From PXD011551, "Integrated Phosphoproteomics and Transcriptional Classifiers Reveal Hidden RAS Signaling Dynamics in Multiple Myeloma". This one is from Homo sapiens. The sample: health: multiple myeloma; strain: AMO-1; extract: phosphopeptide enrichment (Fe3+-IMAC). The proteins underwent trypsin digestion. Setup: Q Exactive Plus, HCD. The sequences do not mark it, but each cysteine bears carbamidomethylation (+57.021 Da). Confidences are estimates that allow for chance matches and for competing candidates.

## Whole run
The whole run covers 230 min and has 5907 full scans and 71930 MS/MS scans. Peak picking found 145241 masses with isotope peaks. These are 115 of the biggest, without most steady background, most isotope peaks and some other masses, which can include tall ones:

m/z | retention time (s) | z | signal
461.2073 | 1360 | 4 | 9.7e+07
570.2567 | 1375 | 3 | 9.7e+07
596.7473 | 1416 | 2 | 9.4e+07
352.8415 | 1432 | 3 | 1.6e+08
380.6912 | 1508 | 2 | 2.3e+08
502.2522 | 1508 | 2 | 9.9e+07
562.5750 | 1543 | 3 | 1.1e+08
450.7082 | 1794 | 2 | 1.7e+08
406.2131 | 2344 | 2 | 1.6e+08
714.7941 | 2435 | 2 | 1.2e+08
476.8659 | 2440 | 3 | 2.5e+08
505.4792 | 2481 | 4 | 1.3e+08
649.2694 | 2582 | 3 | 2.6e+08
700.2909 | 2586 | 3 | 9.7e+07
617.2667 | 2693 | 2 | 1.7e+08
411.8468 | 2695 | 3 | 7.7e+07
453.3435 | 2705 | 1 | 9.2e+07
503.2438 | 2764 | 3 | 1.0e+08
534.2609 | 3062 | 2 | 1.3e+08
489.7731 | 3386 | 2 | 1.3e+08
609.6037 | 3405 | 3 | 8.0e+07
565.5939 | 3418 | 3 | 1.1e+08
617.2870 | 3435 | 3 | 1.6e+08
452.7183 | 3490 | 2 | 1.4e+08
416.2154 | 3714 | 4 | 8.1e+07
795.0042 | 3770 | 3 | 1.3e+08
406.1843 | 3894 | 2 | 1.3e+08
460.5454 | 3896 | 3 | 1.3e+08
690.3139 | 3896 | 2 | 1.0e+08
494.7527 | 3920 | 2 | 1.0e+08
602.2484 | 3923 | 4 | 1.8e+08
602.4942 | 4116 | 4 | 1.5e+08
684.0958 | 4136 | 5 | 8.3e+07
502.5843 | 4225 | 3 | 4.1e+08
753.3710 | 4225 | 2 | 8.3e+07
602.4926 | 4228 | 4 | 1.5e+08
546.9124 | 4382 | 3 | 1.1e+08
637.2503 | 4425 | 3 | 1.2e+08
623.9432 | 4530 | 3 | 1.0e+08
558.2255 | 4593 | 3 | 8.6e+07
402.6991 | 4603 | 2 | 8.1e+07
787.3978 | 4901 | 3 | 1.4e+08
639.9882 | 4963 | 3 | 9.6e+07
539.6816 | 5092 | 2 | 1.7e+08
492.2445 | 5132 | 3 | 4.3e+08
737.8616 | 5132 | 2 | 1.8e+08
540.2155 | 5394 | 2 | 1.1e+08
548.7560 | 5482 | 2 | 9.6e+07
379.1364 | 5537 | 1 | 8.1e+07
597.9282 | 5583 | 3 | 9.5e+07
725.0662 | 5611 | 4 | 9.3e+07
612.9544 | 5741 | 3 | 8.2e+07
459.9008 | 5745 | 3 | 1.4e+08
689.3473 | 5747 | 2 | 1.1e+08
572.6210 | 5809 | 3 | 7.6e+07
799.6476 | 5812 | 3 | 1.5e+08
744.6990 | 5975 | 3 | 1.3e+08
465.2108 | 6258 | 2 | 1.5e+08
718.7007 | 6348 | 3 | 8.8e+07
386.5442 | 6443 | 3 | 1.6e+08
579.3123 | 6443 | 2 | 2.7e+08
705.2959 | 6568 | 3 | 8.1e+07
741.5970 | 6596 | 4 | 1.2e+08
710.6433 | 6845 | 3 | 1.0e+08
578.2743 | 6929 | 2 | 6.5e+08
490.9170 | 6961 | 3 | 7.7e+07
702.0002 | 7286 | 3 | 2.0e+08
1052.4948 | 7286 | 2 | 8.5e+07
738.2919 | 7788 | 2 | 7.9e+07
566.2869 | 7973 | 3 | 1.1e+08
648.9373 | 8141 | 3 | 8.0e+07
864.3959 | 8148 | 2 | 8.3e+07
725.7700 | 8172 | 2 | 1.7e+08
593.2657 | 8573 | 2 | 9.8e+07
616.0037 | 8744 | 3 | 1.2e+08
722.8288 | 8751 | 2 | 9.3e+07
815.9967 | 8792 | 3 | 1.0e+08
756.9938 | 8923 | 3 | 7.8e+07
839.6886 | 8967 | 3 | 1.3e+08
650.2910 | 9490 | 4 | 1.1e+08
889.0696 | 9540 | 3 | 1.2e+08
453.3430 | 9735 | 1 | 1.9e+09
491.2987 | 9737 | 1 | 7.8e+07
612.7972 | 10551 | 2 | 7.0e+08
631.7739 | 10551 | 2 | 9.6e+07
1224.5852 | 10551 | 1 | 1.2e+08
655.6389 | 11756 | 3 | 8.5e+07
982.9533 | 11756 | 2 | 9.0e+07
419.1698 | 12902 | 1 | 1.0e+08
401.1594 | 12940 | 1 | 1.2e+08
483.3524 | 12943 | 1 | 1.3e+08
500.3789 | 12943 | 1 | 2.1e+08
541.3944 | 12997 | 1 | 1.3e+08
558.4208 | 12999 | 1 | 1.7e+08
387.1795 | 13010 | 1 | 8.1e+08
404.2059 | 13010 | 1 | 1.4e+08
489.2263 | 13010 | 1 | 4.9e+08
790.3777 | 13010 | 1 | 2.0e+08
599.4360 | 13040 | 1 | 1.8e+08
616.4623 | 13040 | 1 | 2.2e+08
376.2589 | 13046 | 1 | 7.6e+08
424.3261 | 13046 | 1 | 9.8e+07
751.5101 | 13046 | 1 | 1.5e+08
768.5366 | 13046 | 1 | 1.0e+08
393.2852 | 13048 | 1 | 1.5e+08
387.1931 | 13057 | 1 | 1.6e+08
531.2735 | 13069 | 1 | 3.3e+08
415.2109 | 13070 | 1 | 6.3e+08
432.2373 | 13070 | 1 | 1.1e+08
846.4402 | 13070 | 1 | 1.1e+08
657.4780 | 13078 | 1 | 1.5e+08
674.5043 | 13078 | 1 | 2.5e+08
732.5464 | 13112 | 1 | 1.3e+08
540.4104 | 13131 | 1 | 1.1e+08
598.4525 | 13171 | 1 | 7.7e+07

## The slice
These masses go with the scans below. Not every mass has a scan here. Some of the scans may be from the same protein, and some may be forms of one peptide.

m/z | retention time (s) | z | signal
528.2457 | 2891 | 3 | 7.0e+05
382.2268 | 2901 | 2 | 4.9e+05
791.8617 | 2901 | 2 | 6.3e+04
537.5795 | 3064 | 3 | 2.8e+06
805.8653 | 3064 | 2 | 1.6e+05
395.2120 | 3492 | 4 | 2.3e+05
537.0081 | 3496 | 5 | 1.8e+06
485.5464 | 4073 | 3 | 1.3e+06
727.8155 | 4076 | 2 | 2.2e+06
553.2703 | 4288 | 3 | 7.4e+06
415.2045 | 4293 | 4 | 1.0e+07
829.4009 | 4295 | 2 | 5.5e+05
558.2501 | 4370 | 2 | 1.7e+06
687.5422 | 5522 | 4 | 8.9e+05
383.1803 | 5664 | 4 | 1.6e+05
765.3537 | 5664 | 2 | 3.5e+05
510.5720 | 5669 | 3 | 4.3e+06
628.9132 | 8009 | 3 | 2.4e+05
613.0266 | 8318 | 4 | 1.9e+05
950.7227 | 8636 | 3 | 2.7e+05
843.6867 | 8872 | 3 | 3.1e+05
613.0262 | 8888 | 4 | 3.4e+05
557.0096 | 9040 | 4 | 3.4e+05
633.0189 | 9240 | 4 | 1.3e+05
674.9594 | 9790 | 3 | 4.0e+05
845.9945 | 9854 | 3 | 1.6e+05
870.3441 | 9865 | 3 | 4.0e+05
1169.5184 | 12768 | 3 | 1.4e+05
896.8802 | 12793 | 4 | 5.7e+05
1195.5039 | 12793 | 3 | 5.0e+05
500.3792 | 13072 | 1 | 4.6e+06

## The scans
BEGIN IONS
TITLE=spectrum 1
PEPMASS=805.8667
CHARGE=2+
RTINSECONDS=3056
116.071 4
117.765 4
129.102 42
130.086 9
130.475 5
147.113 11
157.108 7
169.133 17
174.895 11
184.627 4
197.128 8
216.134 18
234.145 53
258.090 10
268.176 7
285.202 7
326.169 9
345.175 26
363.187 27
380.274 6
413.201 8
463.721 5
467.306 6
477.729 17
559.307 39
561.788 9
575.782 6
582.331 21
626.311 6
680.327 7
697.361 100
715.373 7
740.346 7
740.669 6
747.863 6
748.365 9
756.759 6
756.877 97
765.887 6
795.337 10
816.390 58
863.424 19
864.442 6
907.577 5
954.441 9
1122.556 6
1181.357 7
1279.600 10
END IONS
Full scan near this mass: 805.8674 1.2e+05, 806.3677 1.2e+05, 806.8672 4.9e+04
Peptide call: RKLS[Phospho]DDPCPVESK
Match probability: 0.99
Lower-ranked matches: -
Source protein: Mediator of RNA polymerase II transcription subunit 14 (MED14, O60244)
Peaks accounted for: 129.102 = y1-H2O | 130.086 = y1-NH3 | 147.113 = y1 | 169.133 = int PV-CO | 197.128 = int PV | 216.134 = y2-H2O | 234.145 = y2 | 258.090 = int PC | 268.176 = b2-NH3 | 285.202 = b2 | 326.169 = int PVE | 345.175 = y3-H2O | 363.187 = y3 | 380.274 = b3-H2O | 413.201 = int PVES | 467.306 = b4-H3PO4 | 477.729 = b8-H3PO4++ | 559.307 = y5 | 575.782 = b10-H3PO4++ | 582.331 = b5-H3PO4 | 697.361 = b6-H3PO4 | 756.877 = parent-H3PO4++ | 795.337 = b6 | 816.390 = y7 | 954.441 = b8-H3PO4 | 1279.600 = b11-H3PO4

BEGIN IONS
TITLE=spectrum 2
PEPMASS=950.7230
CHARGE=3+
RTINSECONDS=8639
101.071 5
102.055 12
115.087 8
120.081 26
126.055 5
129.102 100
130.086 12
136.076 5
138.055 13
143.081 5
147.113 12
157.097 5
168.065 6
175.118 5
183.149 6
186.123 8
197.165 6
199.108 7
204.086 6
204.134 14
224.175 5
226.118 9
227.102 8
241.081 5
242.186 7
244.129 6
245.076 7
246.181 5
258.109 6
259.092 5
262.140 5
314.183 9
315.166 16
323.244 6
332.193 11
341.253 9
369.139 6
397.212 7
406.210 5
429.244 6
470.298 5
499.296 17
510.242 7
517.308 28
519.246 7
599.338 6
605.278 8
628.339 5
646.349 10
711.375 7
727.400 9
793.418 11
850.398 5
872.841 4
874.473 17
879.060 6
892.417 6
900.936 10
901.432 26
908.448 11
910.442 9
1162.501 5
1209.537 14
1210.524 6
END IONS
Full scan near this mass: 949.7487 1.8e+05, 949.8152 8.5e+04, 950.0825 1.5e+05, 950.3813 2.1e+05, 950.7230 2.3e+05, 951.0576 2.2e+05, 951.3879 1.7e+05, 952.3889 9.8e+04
Peptide call: KLVEEQFSSS[Phospho]S[Phospho]EEGDEDFEGKQGK via the M+1 peak
Match probability: 0.20
Lower-ranked matches: KLVEEQFS[Phospho]SSS[Phospho]EEGDEDFEGKQGK via the M+1 peak, probability 0.20; KLVEEQFSS[Phospho]S[Phospho]SEEGDEDFEGKQGK via the M+1 peak, probability 0.15; KLVEEQFSS[Phospho]SS[Phospho]EEGDEDFEGKQGK via the M+1 peak, probability 0.15
The site of the modification is ambiguous.
Source protein: NF-X1-type zinc finger protein NFXL1 (NFXL1, Q6ZNB6), if the peptide is right
Peaks accounted for under the best match: 101.071 = Q immonium | 102.055 = E immonium | 120.081 = F immonium | 129.102 = y1-H2O | 130.086 = y1-NH3 | 147.113 = y1 | 186.123 = y2-H2O | 204.134 = y2 | 224.175 = b2-H2O | 241.081 = int EE-H2O | 242.186 = b2 | 245.076 = int DE | 258.109 = int EQ | 259.092 = int EE | 314.183 = y3-H2O | 315.166 = y3-NH3 | 323.244 = b3-H2O | 332.193 = y3 | 341.253 = b3 | 397.212 = y7++ | 470.298 = b4 | 510.242 = y9-H2O++ | 517.308 = y5 | 519.246 = y9++ | 599.338 = b5 | 605.278 = y11++ | 628.339 = y6-H2O | 646.349 = y6 | 727.400 = b6 | 793.418 = y7 | 874.473 = b7 | 908.448 = y8 | 1209.537 = y11

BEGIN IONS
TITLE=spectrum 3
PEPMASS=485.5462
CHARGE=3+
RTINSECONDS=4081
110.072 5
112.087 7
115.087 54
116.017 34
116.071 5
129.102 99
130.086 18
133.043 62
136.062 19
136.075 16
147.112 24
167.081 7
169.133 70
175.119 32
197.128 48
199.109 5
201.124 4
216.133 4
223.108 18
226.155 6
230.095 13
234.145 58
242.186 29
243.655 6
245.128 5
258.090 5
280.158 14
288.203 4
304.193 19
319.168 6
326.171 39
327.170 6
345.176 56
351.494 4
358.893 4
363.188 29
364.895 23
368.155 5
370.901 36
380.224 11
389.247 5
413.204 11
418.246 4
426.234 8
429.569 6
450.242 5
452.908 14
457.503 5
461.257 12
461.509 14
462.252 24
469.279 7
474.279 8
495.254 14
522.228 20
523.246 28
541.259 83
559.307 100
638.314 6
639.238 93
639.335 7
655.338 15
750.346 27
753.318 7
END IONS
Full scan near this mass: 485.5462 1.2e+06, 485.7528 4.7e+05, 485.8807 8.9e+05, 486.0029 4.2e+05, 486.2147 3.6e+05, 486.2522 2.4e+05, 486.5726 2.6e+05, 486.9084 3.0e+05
Relative to scan 1, the neutral mass is about 156.10 Da lighter. Recurring here: that scan's y1, y2, y3 and y5. Moved by the same mass: scan 1's b6 to 639.238 (b5 here).
Peptide call: KLS[Phospho]DDPCPVESK
Match probability: 0.99
Lower-ranked matches: -
Source protein: Mediator of RNA polymerase II transcription subunit 14 (MED14, O60244)
Peaks accounted for: 129.102 = y1-H2O | 130.086 = y1-NH3 | 133.043 = C(cam) immonium | 147.112 = y1 | 216.133 = y2-H2O | 234.145 = y2 | 242.186 = b2 | 280.158 = y5++ | 326.171 = int PVE | 345.176 = y3-H2O | 363.188 = y3 | 413.204 = int PVES | 426.234 = b4-H3PO4 | 462.252 = y4 | 541.259 = b5-H3PO4 | 559.307 = y5 | 638.314 = b6-H3PO4 | 639.238 = b5

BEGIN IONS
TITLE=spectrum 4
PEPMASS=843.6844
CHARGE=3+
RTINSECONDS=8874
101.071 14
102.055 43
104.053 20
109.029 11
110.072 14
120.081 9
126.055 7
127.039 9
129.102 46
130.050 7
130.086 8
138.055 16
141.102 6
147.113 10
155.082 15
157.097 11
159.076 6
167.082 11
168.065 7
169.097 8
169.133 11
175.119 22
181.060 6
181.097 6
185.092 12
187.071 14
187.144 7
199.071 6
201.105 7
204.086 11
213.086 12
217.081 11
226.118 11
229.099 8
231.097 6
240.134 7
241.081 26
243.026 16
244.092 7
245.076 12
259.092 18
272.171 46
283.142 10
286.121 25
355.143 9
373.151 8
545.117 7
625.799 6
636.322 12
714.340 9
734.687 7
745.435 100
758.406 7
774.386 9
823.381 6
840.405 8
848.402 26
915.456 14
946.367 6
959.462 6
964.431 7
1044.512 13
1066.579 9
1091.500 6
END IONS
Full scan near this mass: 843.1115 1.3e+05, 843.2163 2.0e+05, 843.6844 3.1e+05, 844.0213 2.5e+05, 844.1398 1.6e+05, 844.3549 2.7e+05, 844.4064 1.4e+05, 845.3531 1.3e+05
Peptide call: MPGMSPANPSLHS[Phospho]PVPDASHS[Phospho]PR
Match probability: 0.70
Lower-ranked matches: MPGMSPANPSLHS[Phospho]PVPDAS[Phospho]HSPR, probability 0.15
The site of the modification is ambiguous.
Source protein: Mediator of RNA polymerase II transcription subunit 14 (MED14, O60244)
Peaks accounted for under the best match: 104.053 = M immonium | 110.072 = H immonium | 175.119 = y1 | 201.105 = a2 | 229.099 = b2 | 272.171 = y2 | 283.142 = y5-H3PO4++ | 286.121 = b3 | 373.151 = int PGMS | 636.322 = y6-H3PO4 | 823.381 = y15-H3PO4++ | 848.402 = y8-H3PO4 | 946.367 = y8 | 964.431 = y18-H3PO4++ | 1044.512 = y10-H3PO4

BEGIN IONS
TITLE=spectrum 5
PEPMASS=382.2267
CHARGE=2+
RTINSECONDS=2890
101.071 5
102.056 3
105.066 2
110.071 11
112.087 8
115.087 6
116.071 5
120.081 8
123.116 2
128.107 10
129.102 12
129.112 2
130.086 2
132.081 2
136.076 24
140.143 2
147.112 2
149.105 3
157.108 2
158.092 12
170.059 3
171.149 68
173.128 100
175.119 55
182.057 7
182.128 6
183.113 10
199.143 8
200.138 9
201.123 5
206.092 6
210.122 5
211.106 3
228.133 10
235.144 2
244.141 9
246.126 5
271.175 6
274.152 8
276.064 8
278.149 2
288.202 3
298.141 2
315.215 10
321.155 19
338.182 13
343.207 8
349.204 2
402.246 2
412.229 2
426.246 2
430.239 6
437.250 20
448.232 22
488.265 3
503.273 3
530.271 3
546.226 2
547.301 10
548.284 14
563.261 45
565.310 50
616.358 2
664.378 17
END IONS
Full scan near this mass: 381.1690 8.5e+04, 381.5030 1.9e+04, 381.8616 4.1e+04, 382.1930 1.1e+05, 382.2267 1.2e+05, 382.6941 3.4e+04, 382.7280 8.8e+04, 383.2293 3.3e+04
Peptide call: no reliable match

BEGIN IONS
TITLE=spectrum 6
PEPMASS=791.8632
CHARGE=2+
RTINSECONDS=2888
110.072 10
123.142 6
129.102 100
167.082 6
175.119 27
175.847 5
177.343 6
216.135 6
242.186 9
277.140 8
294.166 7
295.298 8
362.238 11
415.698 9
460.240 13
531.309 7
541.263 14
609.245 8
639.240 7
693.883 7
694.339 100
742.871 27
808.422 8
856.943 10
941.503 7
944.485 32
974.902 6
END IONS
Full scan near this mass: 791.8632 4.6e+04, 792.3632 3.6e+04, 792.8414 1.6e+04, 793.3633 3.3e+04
Against scan 3, this peptide measures about 128.10 Da heavier. Shared peaks include scan 3's b2 and b5. Shifted by that mass: that scan's y2 to 362.238 (y3 here).
Peptide call: KLS[Phospho]DDPCPVESKK
Match probability: 0.90
Lower-ranked matches: -
Source protein: Mediator of RNA polymerase II transcription subunit 14 (MED14, O60244)
Peaks accounted for: 129.102 = y1-H2O | 242.186 = b2 | 362.238 = y3 | 541.263 = b5-H3PO4 | 639.240 = b5 | 742.871 = parent-H3PO4++ | 944.485 = y8

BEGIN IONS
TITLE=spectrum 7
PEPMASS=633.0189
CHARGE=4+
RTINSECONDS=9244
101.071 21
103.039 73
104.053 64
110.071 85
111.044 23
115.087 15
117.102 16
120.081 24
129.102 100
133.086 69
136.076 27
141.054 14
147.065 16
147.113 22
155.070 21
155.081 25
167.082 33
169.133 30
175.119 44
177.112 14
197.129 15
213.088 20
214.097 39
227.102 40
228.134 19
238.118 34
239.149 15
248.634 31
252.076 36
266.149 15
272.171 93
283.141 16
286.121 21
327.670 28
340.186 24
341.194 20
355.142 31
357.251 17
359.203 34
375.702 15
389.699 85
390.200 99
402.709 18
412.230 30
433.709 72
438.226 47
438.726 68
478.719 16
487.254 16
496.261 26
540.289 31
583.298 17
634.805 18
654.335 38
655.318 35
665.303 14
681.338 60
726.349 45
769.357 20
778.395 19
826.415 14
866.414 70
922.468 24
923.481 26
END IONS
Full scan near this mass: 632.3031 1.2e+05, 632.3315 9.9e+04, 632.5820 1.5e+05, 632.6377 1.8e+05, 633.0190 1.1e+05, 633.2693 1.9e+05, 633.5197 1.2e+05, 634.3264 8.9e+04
Peptide call: MPGMS[Phospho]PANPSLHS[Phospho]PVPDASHSPR
Match probability: 0.65
Lower-ranked matches: MPGMSPANPS[Phospho]LHS[Phospho]PVPDASHSPR, probability 0.25
The site of the modification is ambiguous.
Source protein: Mediator of RNA polymerase II transcription subunit 14 (MED14, O60244)
Peaks accounted for under the best match: 104.053 = M immonium | 110.071 = H immonium | 175.119 = y1 | 248.634 = y4++ | 272.171 = y2 | 283.141 = y5-H2O++ | 286.121 = b3 | 327.670 = y6++ | 341.194 = y3-H2O | 359.203 = y3 | 433.709 = y8++ | 496.261 = y4 | 583.298 = y5 | 634.805 = y12-H3PO4++ | 654.335 = y6 | 769.357 = y7 | 866.414 = y8

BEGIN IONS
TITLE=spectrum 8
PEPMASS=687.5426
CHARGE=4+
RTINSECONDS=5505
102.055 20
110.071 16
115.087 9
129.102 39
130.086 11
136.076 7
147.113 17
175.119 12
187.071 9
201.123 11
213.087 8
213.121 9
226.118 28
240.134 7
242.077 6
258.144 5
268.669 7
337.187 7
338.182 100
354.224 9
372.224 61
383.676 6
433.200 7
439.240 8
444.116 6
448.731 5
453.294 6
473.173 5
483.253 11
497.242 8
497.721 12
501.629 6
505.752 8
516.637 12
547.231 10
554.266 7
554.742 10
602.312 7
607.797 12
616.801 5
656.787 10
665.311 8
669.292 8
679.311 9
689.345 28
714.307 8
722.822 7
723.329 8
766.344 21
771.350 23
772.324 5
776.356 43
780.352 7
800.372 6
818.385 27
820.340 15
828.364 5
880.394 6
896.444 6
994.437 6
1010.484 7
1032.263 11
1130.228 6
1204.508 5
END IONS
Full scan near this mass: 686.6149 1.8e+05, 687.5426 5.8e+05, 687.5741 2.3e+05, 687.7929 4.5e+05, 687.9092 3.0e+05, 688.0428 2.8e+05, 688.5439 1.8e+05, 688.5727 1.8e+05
Peptide call: none found

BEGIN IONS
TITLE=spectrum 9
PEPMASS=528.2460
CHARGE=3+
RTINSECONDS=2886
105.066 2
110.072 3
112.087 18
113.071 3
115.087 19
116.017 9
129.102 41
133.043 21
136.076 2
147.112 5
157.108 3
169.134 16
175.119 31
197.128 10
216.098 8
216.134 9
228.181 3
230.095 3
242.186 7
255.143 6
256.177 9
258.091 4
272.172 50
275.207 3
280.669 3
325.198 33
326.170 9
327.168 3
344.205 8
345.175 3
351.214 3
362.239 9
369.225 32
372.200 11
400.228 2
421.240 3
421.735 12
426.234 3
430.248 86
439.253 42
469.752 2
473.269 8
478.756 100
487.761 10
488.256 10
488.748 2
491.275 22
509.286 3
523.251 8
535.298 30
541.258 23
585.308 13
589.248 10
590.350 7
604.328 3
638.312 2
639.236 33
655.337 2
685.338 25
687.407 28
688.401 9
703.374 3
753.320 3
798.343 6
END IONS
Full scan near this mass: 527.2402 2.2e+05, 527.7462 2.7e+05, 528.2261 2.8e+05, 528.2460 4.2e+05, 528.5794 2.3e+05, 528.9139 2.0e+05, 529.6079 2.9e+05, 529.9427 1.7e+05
The same neutral mass as scan 6, in a different charge state and at about the same time. Recurring here: scan 6's b2, b5 and y3.
Peptide call: KLS[Phospho]DDPCPVESKK
Match probability: 0.99
Lower-ranked matches: -
Source protein: Mediator of RNA polymerase II transcription subunit 14 (MED14, O60244)
Peaks accounted for: 129.102 = y1-H2O | 133.043 = C(cam) immonium | 147.112 = y1 | 242.186 = b2 | 275.207 = y2 | 344.205 = y6++ | 362.239 = y3 | 426.234 = b4-H3PO4 | 473.269 = y4-H2O | 491.275 = y4 | 541.258 = b5-H3PO4 | 590.350 = y5 | 638.312 = b6-H3PO4 | 639.236 = b5 | 687.407 = y6 | 798.343 = b7-H3PO4

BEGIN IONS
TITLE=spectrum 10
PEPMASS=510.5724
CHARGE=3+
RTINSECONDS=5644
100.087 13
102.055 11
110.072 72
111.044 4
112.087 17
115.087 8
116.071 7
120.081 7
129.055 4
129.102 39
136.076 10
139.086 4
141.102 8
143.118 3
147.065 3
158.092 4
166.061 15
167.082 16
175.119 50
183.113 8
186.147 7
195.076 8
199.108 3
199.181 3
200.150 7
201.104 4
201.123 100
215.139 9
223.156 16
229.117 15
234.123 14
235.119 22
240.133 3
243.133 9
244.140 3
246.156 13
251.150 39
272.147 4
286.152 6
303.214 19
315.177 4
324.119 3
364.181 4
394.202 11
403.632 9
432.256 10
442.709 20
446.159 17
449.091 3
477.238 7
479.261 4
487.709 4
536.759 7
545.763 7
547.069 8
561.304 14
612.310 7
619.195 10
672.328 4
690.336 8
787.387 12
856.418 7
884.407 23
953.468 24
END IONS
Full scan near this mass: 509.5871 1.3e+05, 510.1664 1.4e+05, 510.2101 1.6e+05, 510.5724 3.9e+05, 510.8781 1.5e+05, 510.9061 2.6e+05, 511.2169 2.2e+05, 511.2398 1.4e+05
Peptide call: DLLHPS[Phospho]PEEEKR
Match probability: 0.99
Lower-ranked matches: -
Source protein: Small ribosomal subunit protein eS27 (RPS27, P42677)
Peaks accounted for: 102.055 = E immonium | 110.072 = H immonium | 112.087 = R-NH3 immonium | 158.092 = y1-NH3 | 175.119 = y1 | 201.123 = a2 | 223.156 = int LH-CO | 229.117 = b2 | 235.119 = int HP | 240.133 = b4++ | 251.150 = int LH | 272.147 = y4-H2O++ | 303.214 = y2 | 394.202 = y6++ | 432.256 = y3 | 477.238 = y8-H3PO4++ | 479.261 = b4 | 545.763 = y9-H3PO4++ | 561.304 = y4 | 672.328 = y5-H2O | 690.336 = y5 | 787.387 = y6 | 856.418 = y7-H3PO4 | 953.468 = y8-H3PO4

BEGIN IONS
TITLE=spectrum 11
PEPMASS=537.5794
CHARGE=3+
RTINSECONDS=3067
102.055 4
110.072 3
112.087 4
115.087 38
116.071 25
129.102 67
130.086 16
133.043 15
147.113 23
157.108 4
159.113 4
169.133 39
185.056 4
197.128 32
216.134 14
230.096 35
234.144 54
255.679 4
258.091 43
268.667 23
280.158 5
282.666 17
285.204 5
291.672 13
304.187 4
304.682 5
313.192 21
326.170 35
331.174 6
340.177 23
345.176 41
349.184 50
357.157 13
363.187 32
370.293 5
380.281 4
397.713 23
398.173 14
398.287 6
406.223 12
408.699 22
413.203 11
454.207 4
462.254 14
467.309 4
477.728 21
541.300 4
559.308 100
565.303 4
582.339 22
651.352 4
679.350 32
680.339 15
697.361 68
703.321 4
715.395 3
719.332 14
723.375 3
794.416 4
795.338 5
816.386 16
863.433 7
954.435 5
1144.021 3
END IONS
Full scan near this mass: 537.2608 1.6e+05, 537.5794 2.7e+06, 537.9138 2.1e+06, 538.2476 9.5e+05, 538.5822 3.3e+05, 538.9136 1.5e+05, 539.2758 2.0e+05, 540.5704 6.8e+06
The same neutral mass as scan 1, at another charge and at about the same time. Recurring here: scan 1's b2, b6, y1, y2, y3, y5 and y7.
Peptide call: RKLS[Phospho]DDPCPVESK
Match probability: 0.99
Lower-ranked matches: -
Source protein: Mediator of RNA polymerase II transcription subunit 14 (MED14, O60244)
Peaks accounted for: 102.055 = E immonium | 112.087 = R-NH3 immonium | 129.102 = y1-H2O | 130.086 = y1-NH3 | 133.043 = C(cam) immonium | 147.113 = y1 | 169.133 = int PV-CO | 197.128 = int PV | 216.134 = y2-H2O | 230.096 = int PC-CO | 234.144 = y2 | 258.091 = int PC | 280.158 = y5++ | 285.204 = b2 | 291.672 = b5-H3PO4++ | 326.170 = int PVE | 345.176 = y3-H2O | 349.184 = b6-H3PO4++ | 357.157 = int CPV | 363.187 = y3 | 370.293 = a3 | 397.713 = b7-H3PO4++ | 398.173 = b6++ | 398.287 = b3 | 408.699 = y7++ | 413.203 = int PVES | 462.254 = y4 | 467.309 = b4-H3PO4 | 477.728 = b8-H3PO4++ | 541.300 = y5-H2O | 559.308 = y5 | 582.339 = b5-H3PO4 | 697.361 = b6-H3PO4 | 719.332 = y6 | 794.416 = b7-H3PO4 | 795.338 = b6 | 816.386 = y7 | 954.435 = b8-H3PO4

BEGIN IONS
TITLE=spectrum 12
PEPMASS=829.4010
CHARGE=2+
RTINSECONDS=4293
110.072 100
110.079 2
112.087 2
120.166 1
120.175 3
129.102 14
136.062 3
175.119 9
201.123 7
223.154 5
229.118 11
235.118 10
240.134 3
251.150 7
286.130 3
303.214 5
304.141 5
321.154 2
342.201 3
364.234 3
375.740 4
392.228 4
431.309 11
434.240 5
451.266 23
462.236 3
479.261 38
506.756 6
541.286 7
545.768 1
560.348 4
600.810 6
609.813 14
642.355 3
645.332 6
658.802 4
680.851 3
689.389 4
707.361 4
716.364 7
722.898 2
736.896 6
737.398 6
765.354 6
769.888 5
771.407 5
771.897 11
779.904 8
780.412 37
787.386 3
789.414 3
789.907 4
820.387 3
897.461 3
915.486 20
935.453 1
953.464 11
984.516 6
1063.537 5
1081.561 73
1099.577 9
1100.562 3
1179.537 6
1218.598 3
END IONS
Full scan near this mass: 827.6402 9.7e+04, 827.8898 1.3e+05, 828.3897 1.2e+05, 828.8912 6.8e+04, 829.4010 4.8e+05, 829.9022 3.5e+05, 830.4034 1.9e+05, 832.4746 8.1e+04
Compared with scan 10, this peptide measures about 128.09 Da heavier. The peaks in common include scan 10's b2 and b4. Shifted by that mass: scan 10's y1 to 303.214 (y2 here), y2 to 431.309 (y3 here), y3 to 560.348 (y4 here), y4 to 689.389 (y5 here), y6 to 915.486 (y7 here).
Peptide call: DLLHPS[Phospho]PEEEKRK
Match probability: 0.99
Lower-ranked matches: -
Source protein: Small ribosomal subunit protein eS27 (RPS27, P42677)
Peaks accounted for: 110.072 = H immonium | 112.087 = R-NH3 immonium | 129.102 = y1-H2O | 201.123 = a2 | 223.154 = int LH-CO | 229.118 = b2 | 235.118 = int HP | 251.150 = int LH | 303.214 = y2 | 342.201 = b3 | 364.234 = int LLH | 431.309 = y3 | 451.266 = a4 | 479.261 = b4 | 541.286 = y9-H3PO4++ | 560.348 = y4 | 609.813 = y10-H3PO4++ | 645.332 = b6-H3PO4 | 658.802 = y10++ | 689.389 = y5 | 707.361 = b12-H3PO4++ | 722.898 = y12-H3PO4++ | 771.897 = y12++ | 780.412 = parent-H3PO4++ | 820.387 = parent-H2O++ | 915.486 = y7 | 984.516 = y8-H3PO4 | 1081.561 = y9-H3PO4 | 1179.537 = y9

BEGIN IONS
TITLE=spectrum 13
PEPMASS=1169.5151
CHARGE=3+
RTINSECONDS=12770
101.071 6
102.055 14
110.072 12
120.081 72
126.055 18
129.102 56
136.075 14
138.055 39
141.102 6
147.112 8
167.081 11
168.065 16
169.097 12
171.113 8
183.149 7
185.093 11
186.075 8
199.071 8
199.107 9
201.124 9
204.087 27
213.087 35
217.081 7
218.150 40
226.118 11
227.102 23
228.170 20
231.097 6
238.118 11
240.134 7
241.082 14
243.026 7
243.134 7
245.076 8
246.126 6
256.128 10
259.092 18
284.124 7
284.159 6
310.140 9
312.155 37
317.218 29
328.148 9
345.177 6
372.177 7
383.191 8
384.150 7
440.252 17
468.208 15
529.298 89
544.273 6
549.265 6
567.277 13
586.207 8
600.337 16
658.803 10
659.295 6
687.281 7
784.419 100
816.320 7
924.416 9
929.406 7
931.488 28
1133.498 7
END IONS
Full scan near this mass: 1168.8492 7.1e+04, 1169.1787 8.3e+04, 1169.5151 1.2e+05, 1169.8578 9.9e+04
Peptide call: IGFPETTEEELEEIASENS[Phospho]DCIFPSAPDVKA via the M+2 peak
Match probability: 0.45
Lower-ranked matches: IGFPETTEEELEEIAS[Phospho]ENSDCIFPSAPDVKA via the M+2 peak, probability 0.25; IGFPETTEEELEEIAS[Phospho]EN[Deamidated]SDCIFPSAPDVKA via the M+1 peak, probability 0.05
Source protein: Serine-threonine kinase receptor-associated protein (STRAP, Q9Y3F4)
Peaks accounted for under the best match: 102.055 = E immonium | 120.081 = F immonium | 171.113 = b2 | 201.124 = y2-NH3 | 218.150 = y2 | 238.118 = int PSA-H2O | 256.128 = int PSA | 284.124 = int APD | 310.140 = int PET-H2O | 312.155 = int PDV | 317.218 = y3 | 328.148 = int PET | 372.177 = int EEL | 383.191 = int APDV | 440.252 = int PDVK | 468.208 = int PSAPD | 529.298 = y5 | 544.273 = b5 | 567.277 = int PSAPDV | 600.337 = y6 | 687.281 = int PETTEE | 784.419 = y8 | 931.488 = y9 | 1133.498 = b10

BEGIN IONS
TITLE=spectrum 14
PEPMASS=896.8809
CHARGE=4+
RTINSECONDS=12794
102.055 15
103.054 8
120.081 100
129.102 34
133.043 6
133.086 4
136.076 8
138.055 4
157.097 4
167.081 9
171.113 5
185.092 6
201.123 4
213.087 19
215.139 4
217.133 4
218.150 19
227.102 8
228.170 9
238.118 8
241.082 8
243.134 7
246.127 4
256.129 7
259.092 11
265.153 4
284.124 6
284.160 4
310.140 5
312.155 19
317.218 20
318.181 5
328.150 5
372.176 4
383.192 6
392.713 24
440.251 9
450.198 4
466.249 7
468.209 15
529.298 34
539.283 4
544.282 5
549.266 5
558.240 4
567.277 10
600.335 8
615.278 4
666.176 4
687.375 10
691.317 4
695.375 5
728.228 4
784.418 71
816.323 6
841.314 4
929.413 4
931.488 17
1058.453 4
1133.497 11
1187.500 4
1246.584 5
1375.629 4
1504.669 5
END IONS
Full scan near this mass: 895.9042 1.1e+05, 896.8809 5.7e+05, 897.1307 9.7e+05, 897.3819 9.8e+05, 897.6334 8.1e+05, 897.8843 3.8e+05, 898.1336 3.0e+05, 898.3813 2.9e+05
Peptide call: IGFPETTEEELEEIAS[Phospho]ENS[Phospho]DCIFPSAPDVKA
Match probability: 0.90
Lower-ranked matches: -
Source protein: Serine-threonine kinase receptor-associated protein (STRAP, Q9Y3F4)
Peaks accounted for: 102.055 = E immonium | 120.081 = F immonium | 133.043 = C(cam) immonium | 157.097 = int PS-CO | 167.081 = int PS-H2O | 171.113 = b2 | 185.092 = int PS | 201.123 = y2-NH3 | 213.087 = int PD | 215.139 = int EL-CO | 218.150 = y2 | 227.102 = int PE | 228.170 = int VK | 238.118 = int PSA-H2O | 241.082 = int EE-H2O | 243.134 = int EL | 256.129 = int PSA | 259.092 = int EE | 265.153 = y5++ | 284.124 = int APD | 310.140 = int PET-H2O | 312.155 = int PDV | 317.218 = y3 | 318.181 = b3 | 328.150 = int PET | 372.176 = int EEL | 383.192 = int APDV | 392.713 = y8++ | 440.251 = int PDVK | 466.249 = y9++ | 468.209 = int PSAPD | 529.298 = y5 | 544.282 = b5 | 558.240 = int PETTE | 567.277 = int PSAPDV | 600.335 = y6 | 784.418 = y8 | 931.488 = y9 | 1133.497 = b10 | 1246.584 = b11 | 1375.629 = b12 | 1504.669 = b13

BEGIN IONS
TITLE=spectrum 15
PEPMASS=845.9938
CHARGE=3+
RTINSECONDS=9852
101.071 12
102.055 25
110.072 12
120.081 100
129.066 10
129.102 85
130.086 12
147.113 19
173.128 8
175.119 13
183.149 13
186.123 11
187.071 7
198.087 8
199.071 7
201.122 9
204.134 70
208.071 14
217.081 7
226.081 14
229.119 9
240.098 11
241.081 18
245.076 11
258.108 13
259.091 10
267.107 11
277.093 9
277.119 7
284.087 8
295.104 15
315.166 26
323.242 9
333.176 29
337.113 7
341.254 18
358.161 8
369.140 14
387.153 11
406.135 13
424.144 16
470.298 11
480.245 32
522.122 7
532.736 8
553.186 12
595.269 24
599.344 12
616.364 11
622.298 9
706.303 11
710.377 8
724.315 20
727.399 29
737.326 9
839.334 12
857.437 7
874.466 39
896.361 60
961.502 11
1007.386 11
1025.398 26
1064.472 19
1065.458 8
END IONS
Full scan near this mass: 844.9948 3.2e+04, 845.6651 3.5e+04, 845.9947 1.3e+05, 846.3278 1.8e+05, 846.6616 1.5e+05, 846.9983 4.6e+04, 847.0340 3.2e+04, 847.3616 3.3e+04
Peptide call: KLVEEQFSSS[Phospho]S[Phospho]EEGDEDFEGK
Match probability: 0.35
Lower-ranked matches: KLVEEQFSS[Phospho]S[Phospho]SEEGDEDFEGK, probability 0.35; KLVEEQFSS[Phospho]SS[Phospho]EEGDEDFEGK, probability 0.25
The site of the modification is ambiguous.
Source protein: NF-X1-type zinc finger protein NFXL1 (NFXL1, Q6ZNB6)
Peaks accounted for under the best match: 101.071 = Q immonium | 102.055 = E immonium | 120.081 = F immonium | 129.102 = y1-H2O | 130.086 = y1-NH3 | 147.113 = y1 | 186.123 = y2-H2O | 187.071 = int EG | 201.122 = int VE-CO | 204.134 = y2 | 217.081 = int DE-CO | 229.119 = int VE | 240.098 = int EQ-H2O | 241.081 = int EE-H2O | 245.076 = int DE | 258.108 = int EQ | 259.091 = int EE | 277.119 = int FE | 315.166 = y3-H2O | 323.242 = b3-H2O | 333.176 = y3 | 341.254 = b3 | 358.161 = int VEE | 369.140 = int EEQ-H2O | 387.153 = int EEQ | 470.298 = b4 | 480.245 = y4 | 595.269 = y5 | 599.344 = b5 | 706.303 = y6-H2O | 710.377 = b6-NH3 | 724.315 = y6 | 727.399 = b6 | 839.334 = y7 | 857.437 = b7-NH3 | 874.466 = b7 | 896.361 = y8 | 961.502 = b8 | 1007.386 = y9-H2O | 1025.398 = y9

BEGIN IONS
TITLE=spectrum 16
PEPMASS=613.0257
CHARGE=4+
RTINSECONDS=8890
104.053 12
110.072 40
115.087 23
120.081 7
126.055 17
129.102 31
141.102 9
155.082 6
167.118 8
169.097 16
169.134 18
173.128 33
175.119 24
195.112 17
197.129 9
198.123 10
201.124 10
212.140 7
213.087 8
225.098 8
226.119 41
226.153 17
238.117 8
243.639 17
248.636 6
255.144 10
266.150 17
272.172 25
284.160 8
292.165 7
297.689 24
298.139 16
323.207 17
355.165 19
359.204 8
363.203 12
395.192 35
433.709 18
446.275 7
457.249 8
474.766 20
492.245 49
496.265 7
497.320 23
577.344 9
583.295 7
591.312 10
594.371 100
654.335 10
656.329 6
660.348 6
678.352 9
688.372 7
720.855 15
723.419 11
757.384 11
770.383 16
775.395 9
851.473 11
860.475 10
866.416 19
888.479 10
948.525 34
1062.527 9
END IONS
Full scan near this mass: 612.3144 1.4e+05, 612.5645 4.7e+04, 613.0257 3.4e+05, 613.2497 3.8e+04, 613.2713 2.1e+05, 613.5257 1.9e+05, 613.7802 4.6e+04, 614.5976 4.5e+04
Peptide call: MPGMSPANPSLHS[Phospho]PVPDASHSPR
Match probability: 0.40
Lower-ranked matches: MPGMS[Phospho]PANPSLHSPVPDASHSPR, probability 0.35; MPGMSPANPS[Phospho]LHSPVPDASHSPR, probability 0.10
The site of the modification is ambiguous.
Source protein: Mediator of RNA polymerase II transcription subunit 14 (MED14, O60244)
Peaks accounted for under the best match: 104.053 = M immonium | 110.072 = H immonium | 175.119 = y1 | 248.636 = y4++ | 255.144 = y2-NH3 | 272.172 = y2 | 359.204 = y3 | 433.709 = y8++ | 496.265 = y4 | 583.295 = y5 | 654.335 = y6 | 866.416 = y8 | 1062.527 = y10

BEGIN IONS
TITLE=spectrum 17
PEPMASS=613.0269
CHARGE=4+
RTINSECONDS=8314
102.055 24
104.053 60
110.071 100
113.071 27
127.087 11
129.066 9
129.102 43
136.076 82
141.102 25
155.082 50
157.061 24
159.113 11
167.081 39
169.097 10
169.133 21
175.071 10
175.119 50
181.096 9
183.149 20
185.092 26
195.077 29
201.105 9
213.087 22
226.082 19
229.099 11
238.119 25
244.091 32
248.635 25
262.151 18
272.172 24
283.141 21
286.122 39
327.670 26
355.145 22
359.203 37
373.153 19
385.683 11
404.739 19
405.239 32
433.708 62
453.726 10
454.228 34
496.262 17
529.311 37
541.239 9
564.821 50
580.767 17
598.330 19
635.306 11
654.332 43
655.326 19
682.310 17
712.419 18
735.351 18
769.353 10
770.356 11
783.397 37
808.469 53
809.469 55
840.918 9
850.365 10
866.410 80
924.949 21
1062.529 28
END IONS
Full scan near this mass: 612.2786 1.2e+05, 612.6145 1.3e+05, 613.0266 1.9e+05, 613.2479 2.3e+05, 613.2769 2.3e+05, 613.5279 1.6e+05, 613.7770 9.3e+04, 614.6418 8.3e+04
Peptide call: MPGMSPANPSLHS[Phospho]PVPDASHSPR
Match probability: 0.75
Lower-ranked matches: MPGMSPANPS[Phospho]LHSPVPDASHSPR, probability 0.20
The site of the modification is ambiguous.
Source protein: Mediator of RNA polymerase II transcription subunit 14 (MED14, O60244)
Peaks accounted for under the best match: 104.053 = M immonium | 110.071 = H immonium | 175.119 = y1 | 201.105 = a2 | 229.099 = b2 | 248.635 = y4++ | 272.172 = y2 | 283.141 = int PAN | 286.122 = b3 | 327.670 = y6++ | 359.203 = y3 | 373.153 = int PGMS | 433.708 = y8++ | 496.262 = y4 | 654.332 = y6 | 769.353 = y7 | 783.397 = y15-H3PO4++ | 866.410 = y8 | 1062.529 = y10

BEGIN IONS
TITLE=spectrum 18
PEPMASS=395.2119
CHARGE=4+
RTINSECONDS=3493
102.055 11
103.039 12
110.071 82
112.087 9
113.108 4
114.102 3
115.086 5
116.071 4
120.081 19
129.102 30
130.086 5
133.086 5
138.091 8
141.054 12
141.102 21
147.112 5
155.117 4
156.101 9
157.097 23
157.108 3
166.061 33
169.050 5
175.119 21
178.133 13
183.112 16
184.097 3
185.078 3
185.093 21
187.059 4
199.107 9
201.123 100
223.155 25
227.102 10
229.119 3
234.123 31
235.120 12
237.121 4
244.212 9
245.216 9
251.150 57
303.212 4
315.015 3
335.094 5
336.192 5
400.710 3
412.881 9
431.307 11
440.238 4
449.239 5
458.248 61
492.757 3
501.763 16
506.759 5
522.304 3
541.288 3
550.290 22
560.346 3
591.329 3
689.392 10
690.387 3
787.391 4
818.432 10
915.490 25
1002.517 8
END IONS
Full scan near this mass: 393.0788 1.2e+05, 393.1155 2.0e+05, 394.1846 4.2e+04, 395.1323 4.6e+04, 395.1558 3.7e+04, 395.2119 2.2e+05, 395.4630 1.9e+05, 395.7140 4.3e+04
Compared with scan 12, this peptide measures about 79.97 Da lighter. The peaks in common include that scan's b2, y2, y3, y4, y5 and y7.
Peptide call: DLLHPSPEEEKRK
Match probability: 0.99
Lower-ranked matches: -
Source protein: Small ribosomal subunit protein eS27 (RPS27, P42677)
Peaks accounted for: 102.055 = E immonium | 110.071 = H immonium | 112.087 = R-NH3 immonium | 129.102 = y1-H2O | 130.086 = y1-NH3 | 147.112 = y1 | 157.097 = int PS-CO | 185.093 = int PS | 199.107 = int PE-CO | 201.123 = a2 | 223.155 = int LH-CO | 227.102 = int PE | 229.119 = b2 | 235.120 = int HP | 251.150 = int LH | 303.212 = y2 | 336.192 = y5-H2O++ | 412.881 = y10+++ | 431.307 = y3 | 449.239 = y7-H2O++ | 458.248 = y7++ | 492.757 = y8-H2O++ | 501.763 = y8++ | 541.288 = y9-H2O++ | 550.290 = y9++ | 560.346 = y4 | 689.392 = y5 | 818.432 = y6 | 915.490 = y7 | 1002.517 = y8

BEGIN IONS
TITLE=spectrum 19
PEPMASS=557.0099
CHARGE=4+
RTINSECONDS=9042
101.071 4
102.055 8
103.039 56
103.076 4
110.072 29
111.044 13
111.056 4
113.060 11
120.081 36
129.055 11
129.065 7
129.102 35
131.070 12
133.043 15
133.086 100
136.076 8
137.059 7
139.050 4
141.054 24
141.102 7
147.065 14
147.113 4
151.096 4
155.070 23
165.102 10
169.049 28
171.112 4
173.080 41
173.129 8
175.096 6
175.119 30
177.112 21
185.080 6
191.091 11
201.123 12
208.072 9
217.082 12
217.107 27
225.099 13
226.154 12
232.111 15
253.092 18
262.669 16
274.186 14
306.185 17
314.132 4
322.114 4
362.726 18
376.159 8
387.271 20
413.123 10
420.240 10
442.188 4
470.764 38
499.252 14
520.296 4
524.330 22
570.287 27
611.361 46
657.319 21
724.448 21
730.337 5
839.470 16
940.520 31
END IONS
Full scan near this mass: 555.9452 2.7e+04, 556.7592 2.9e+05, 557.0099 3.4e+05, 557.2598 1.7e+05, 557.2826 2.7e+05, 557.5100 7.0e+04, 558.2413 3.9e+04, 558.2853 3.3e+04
Peptide call: KPTDGASSS[Phospho]NCVTDISHLVR via the M+1 peak
Match probability: 0.50
Lower-ranked matches: KPTDGASS[Phospho]SNCVTDISHLVR via the M+1 peak, probability 0.40
The site of the modification is ambiguous.
Source protein: Nuclear autoantigenic sperm protein (NASP, P49321)
Peaks accounted for under the best match: 110.072 = H immonium | 133.043 = C(cam) immonium | 175.119 = y1 | 226.154 = b2 | 262.669 = y4++ | 274.186 = y2 | 306.185 = y5++ | 314.132 = int PTD | 362.726 = y6++ | 387.271 = y3 | 420.240 = y7++ | 470.764 = y8++ | 499.252 = b5 | 520.296 = y9++ | 524.330 = y4 | 570.287 = b6 | 611.361 = y5 | 657.319 = b7 | 724.448 = y6 | 839.470 = y7 | 940.520 = y8

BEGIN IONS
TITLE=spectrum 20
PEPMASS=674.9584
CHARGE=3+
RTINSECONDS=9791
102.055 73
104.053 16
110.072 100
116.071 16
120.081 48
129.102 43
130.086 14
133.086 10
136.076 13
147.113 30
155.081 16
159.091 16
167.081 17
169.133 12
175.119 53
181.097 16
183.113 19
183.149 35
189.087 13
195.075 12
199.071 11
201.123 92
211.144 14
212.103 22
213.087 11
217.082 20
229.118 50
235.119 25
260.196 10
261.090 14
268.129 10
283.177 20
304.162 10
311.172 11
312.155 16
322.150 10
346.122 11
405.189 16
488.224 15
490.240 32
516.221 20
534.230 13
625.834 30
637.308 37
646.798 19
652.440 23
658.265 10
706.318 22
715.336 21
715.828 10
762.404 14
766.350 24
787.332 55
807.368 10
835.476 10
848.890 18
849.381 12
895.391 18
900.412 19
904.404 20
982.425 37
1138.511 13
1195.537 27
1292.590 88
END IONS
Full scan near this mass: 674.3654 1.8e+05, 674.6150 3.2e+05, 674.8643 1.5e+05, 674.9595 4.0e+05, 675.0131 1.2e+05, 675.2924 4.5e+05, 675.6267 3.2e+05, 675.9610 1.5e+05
Peptide call: VET[Phospho]PSHPGGVSEEFWER
Match probability: 0.98
Lower-ranked matches: -
Source protein: Pre-mRNA-splicing factor ATP-dependent RNA helicase PRP16 (DHX38, Q92620)
Peaks accounted for: 102.055 = E immonium | 110.072 = H immonium | 120.081 = F immonium | 155.081 = int PG | 159.091 = W immonium | 175.119 = y1 | 189.087 = int SE-CO | 199.071 = int SE-H2O | 201.123 = a2 | 212.103 = int PGG | 217.082 = int SE | 229.118 = b2 | 235.119 = int HP | 304.162 = y2 | 311.172 = int PGGV | 312.155 = b3-H3PO4 | 322.150 = int PSH | 346.122 = int SEE | 490.240 = y3 | 637.308 = y4 | 646.798 = y11++ | 706.318 = y12-H2O++ | 766.350 = y5 | 807.368 = y14++ | 848.890 = y15-H3PO4++ | 895.391 = y6 | 982.425 = y7 | 1138.511 = y9 | 1195.537 = y10 | 1292.590 = y11

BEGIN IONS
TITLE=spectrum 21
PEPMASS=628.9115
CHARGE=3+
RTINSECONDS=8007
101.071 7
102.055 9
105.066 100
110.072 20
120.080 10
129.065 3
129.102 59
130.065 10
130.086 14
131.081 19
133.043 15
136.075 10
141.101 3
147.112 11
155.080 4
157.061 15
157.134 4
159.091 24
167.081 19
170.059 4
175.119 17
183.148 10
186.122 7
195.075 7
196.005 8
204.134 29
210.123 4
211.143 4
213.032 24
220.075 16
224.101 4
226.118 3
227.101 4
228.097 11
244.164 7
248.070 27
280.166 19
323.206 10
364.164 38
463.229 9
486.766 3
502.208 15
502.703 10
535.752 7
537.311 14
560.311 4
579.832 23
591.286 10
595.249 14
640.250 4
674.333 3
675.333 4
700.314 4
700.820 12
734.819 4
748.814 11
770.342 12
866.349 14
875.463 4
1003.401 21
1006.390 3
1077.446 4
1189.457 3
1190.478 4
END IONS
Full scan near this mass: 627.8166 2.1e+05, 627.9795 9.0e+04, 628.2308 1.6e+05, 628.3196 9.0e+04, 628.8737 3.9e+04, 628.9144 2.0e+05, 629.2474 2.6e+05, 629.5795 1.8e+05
Peptide call: SCAS[Phospho]PLWHCDQVCGK
Match probability: 0.99
Lower-ranked matches: -
Source protein: NF-X1-type zinc finger protein NFXL1 (NFXL1, Q6ZNB6)
Peaks accounted for: 101.071 = Q immonium | 110.072 = H immonium | 129.102 = y1-H2O | 130.086 = y1-NH3 | 133.043 = C(cam) immonium | 147.112 = y1 | 159.091 = W immonium | 186.122 = y2-H2O | 204.134 = y2 | 220.075 = a2 | 248.070 = b2 | 364.164 = y3 | 463.229 = y4 | 502.208 = y8++ | 591.286 = y5 | 595.249 = y9++ | 700.314 = y11++ | 734.819 = y12-H3PO4++ | 770.342 = y13-H3PO4++ | 866.349 = y7 | 1003.401 = y8

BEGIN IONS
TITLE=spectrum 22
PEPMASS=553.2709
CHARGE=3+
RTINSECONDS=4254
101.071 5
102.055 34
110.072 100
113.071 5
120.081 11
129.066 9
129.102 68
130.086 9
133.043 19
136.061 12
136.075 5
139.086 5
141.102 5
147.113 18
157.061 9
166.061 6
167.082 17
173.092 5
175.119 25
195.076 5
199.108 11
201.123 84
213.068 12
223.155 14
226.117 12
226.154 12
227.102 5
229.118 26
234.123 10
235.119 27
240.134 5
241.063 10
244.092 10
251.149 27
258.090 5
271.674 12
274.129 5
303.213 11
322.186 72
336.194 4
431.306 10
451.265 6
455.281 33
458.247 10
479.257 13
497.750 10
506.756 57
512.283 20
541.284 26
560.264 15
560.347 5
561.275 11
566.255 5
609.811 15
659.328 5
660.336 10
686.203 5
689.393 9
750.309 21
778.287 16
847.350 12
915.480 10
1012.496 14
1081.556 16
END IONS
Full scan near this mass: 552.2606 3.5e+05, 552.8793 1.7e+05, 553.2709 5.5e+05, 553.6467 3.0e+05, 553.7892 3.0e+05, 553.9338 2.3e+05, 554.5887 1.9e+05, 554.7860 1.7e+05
The same neutral mass as scan 12, in a different charge state. The peaks in common include that scan's b2, b4, y2, y3, y4, y5 and y7.
Peptide call: DLLHPS[Phospho]PEEEKRK
Match probability: 0.99
Lower-ranked matches: -
Source protein: Small ribosomal subunit protein eS27 (RPS27, P42677)
Peaks accounted for: 102.055 = E immonium | 110.072 = H immonium | 129.102 = y1-H2O | 130.086 = y1-NH3 | 147.113 = y1 | 201.123 = a2 | 229.118 = b2 | 240.134 = b4++ | 271.674 = y4-H2O++ | 303.213 = y2 | 336.194 = y5-H2O++ | 431.306 = y3 | 451.265 = a4 | 458.247 = y7++ | 479.257 = b4 | 541.284 = y9-H3PO4++ | 560.347 = y4 | 609.811 = y10-H3PO4++ | 689.393 = y5 | 915.480 = y7 | 1081.556 = y9-H3PO4

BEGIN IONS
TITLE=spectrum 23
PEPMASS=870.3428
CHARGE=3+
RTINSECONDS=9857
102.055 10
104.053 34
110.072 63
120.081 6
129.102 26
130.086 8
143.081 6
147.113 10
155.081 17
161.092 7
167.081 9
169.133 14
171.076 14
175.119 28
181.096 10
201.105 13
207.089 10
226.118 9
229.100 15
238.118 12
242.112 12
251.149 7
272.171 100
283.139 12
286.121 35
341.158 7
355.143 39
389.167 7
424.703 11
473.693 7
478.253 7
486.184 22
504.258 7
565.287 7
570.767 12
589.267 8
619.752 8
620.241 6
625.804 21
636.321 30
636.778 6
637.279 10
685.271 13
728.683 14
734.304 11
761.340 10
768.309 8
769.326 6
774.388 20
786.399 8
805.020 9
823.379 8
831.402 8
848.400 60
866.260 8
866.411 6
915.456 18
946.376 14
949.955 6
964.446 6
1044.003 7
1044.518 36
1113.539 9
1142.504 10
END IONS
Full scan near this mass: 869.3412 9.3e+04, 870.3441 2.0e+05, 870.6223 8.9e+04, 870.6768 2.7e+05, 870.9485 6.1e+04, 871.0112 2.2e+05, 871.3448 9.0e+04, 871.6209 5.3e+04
Peptide call: MPGMS[Phospho]PANPSLHS[Phospho]PVPDASHS[Phospho]PR
Match probability: 0.80
Lower-ranked matches: MPGMS[Phospho]PANPS[Phospho]LHSPVPDASHS[Phospho]PR, probability 0.15
The site of the modification is ambiguous.
Source protein: Mediator of RNA polymerase II transcription subunit 14 (MED14, O60244)
Peaks accounted for under the best match: 104.053 = M immonium | 110.072 = H immonium | 155.081 = int PG | 175.119 = y1 | 201.105 = a2 | 229.100 = b2 | 251.149 = int LH | 272.171 = y2 | 283.139 = int PAN | 286.121 = b3 | 424.703 = y8-H3PO4++ | 473.693 = y8++ | 478.253 = y4-H3PO4 | 486.184 = b5-H3PO4 | 565.287 = y5-H3PO4 | 636.321 = y6-H3PO4 | 685.271 = b13-H3PO4++ | 734.304 = y6 | 768.309 = b8-H3PO4 | 823.379 = y15-H3PO4++ | 848.400 = y8-H3PO4 | 946.376 = y8 | 964.446 = y18-H3PO4++ | 1044.518 = y10-H3PO4 | 1142.504 = y10

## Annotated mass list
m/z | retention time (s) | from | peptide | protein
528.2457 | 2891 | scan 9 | KLS[Phospho]DDPCPVESKK | MED14
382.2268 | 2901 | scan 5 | no label | -
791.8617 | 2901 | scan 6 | KLS[Phospho]DDPCPVESKK | MED14
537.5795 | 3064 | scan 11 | RKLS[Phospho]DDPCPVESK | MED14
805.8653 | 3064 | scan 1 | RKLS[Phospho]DDPCPVESK | MED14
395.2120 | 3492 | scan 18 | DLLHPSPEEEKRK | RPS27
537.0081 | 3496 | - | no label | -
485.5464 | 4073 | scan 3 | KLS[Phospho]DDPCPVESK | MED14
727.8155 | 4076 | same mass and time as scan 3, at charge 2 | KLS[Phospho]DDPCPVESK | MED14
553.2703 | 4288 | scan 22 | DLLHPS[Phospho]PEEEKRK | RPS27
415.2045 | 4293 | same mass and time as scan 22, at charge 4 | DLLHPS[Phospho]PEEEKRK | RPS27
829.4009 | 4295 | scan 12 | DLLHPS[Phospho]PEEEKRK | RPS27
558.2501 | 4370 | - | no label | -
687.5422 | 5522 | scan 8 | no label | -
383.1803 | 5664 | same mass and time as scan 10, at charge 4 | DLLHPS[Phospho]PEEEKR | RPS27
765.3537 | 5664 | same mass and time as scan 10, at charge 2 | DLLHPS[Phospho]PEEEKR | RPS27
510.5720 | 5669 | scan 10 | DLLHPS[Phospho]PEEEKR | RPS27
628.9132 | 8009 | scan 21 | SCAS[Phospho]PLWHCDQVCGK | NFXL1
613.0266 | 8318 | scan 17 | MPGMSPANPSLHS[Phospho]PVPDASHSPR (site uncertain) | MED14
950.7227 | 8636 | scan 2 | KLVEEQFSSS[Phospho]S[Phospho]EEGDEDFEGKQGK via the M+1 peak (only a guess) | NFXL1, if the peptide is right
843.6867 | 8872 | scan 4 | MPGMSPANPSLHS[Phospho]PVPDASHS[Phospho]PR (site uncertain) | MED14
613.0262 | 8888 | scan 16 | MPGMSPANPSLHS[Phospho]PVPDASHSPR (site uncertain) | MED14
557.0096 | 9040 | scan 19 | KPTDGASSS[Phospho]NCVTDISHLVR via the M+1 peak (site uncertain) | NASP
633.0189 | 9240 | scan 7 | MPGMS[Phospho]PANPSLHS[Phospho]PVPDASHSPR (site uncertain) | MED14
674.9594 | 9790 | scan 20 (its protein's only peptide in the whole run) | VET[Phospho]PSHPGGVSEEFWER | DHX38 (rests on one peptide)
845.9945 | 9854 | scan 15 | KLVEEQFSSS[Phospho]S[Phospho]EEGDEDFEGK (site uncertain) | NFXL1
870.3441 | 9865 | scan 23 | MPGMS[Phospho]PANPSLHS[Phospho]PVPDASHS[Phospho]PR (site uncertain) | MED14
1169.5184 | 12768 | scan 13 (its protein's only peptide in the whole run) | IGFPETTEEELEEIASENS[Phospho]DCIFPSAPDVKA via the M+2 peak (modification uncertain) | STRAP (rests on one peptide)
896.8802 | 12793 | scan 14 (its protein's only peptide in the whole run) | IGFPETTEEELEEIAS[Phospho]ENS[Phospho]DCIFPSAPDVKA | STRAP (rests on one peptide)
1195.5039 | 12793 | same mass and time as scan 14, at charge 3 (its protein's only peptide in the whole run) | IGFPETTEEELEEIAS[Phospho]ENS[Phospho]DCIFPSAPDVKA | STRAP (rests on one peptide)
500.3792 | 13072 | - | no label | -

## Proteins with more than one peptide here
- Scans 1, 3, 4, 6, 7, 9, 11, 16, 17 and 23: 4 peptides of Mediator of RNA polymerase II transcription subunit 14 (MED14, O60244). These scans cover residues 614-627 and 1124-1146 of its 1454 residues.
- Scans 10, 12, 18 and 22: 2 peptides of Small ribosomal subunit protein eS27 (RPS27, P42677). These scans cover residues 6-18 of its 84 residues.
- Scans 15 and 21: 2 peptides of NF-X1-type zinc finger protein NFXL1 (NFXL1, Q6ZNB6). These scans cover residues 99-119 and 353-367 of its 911 residues. Scan 2 may belong here too.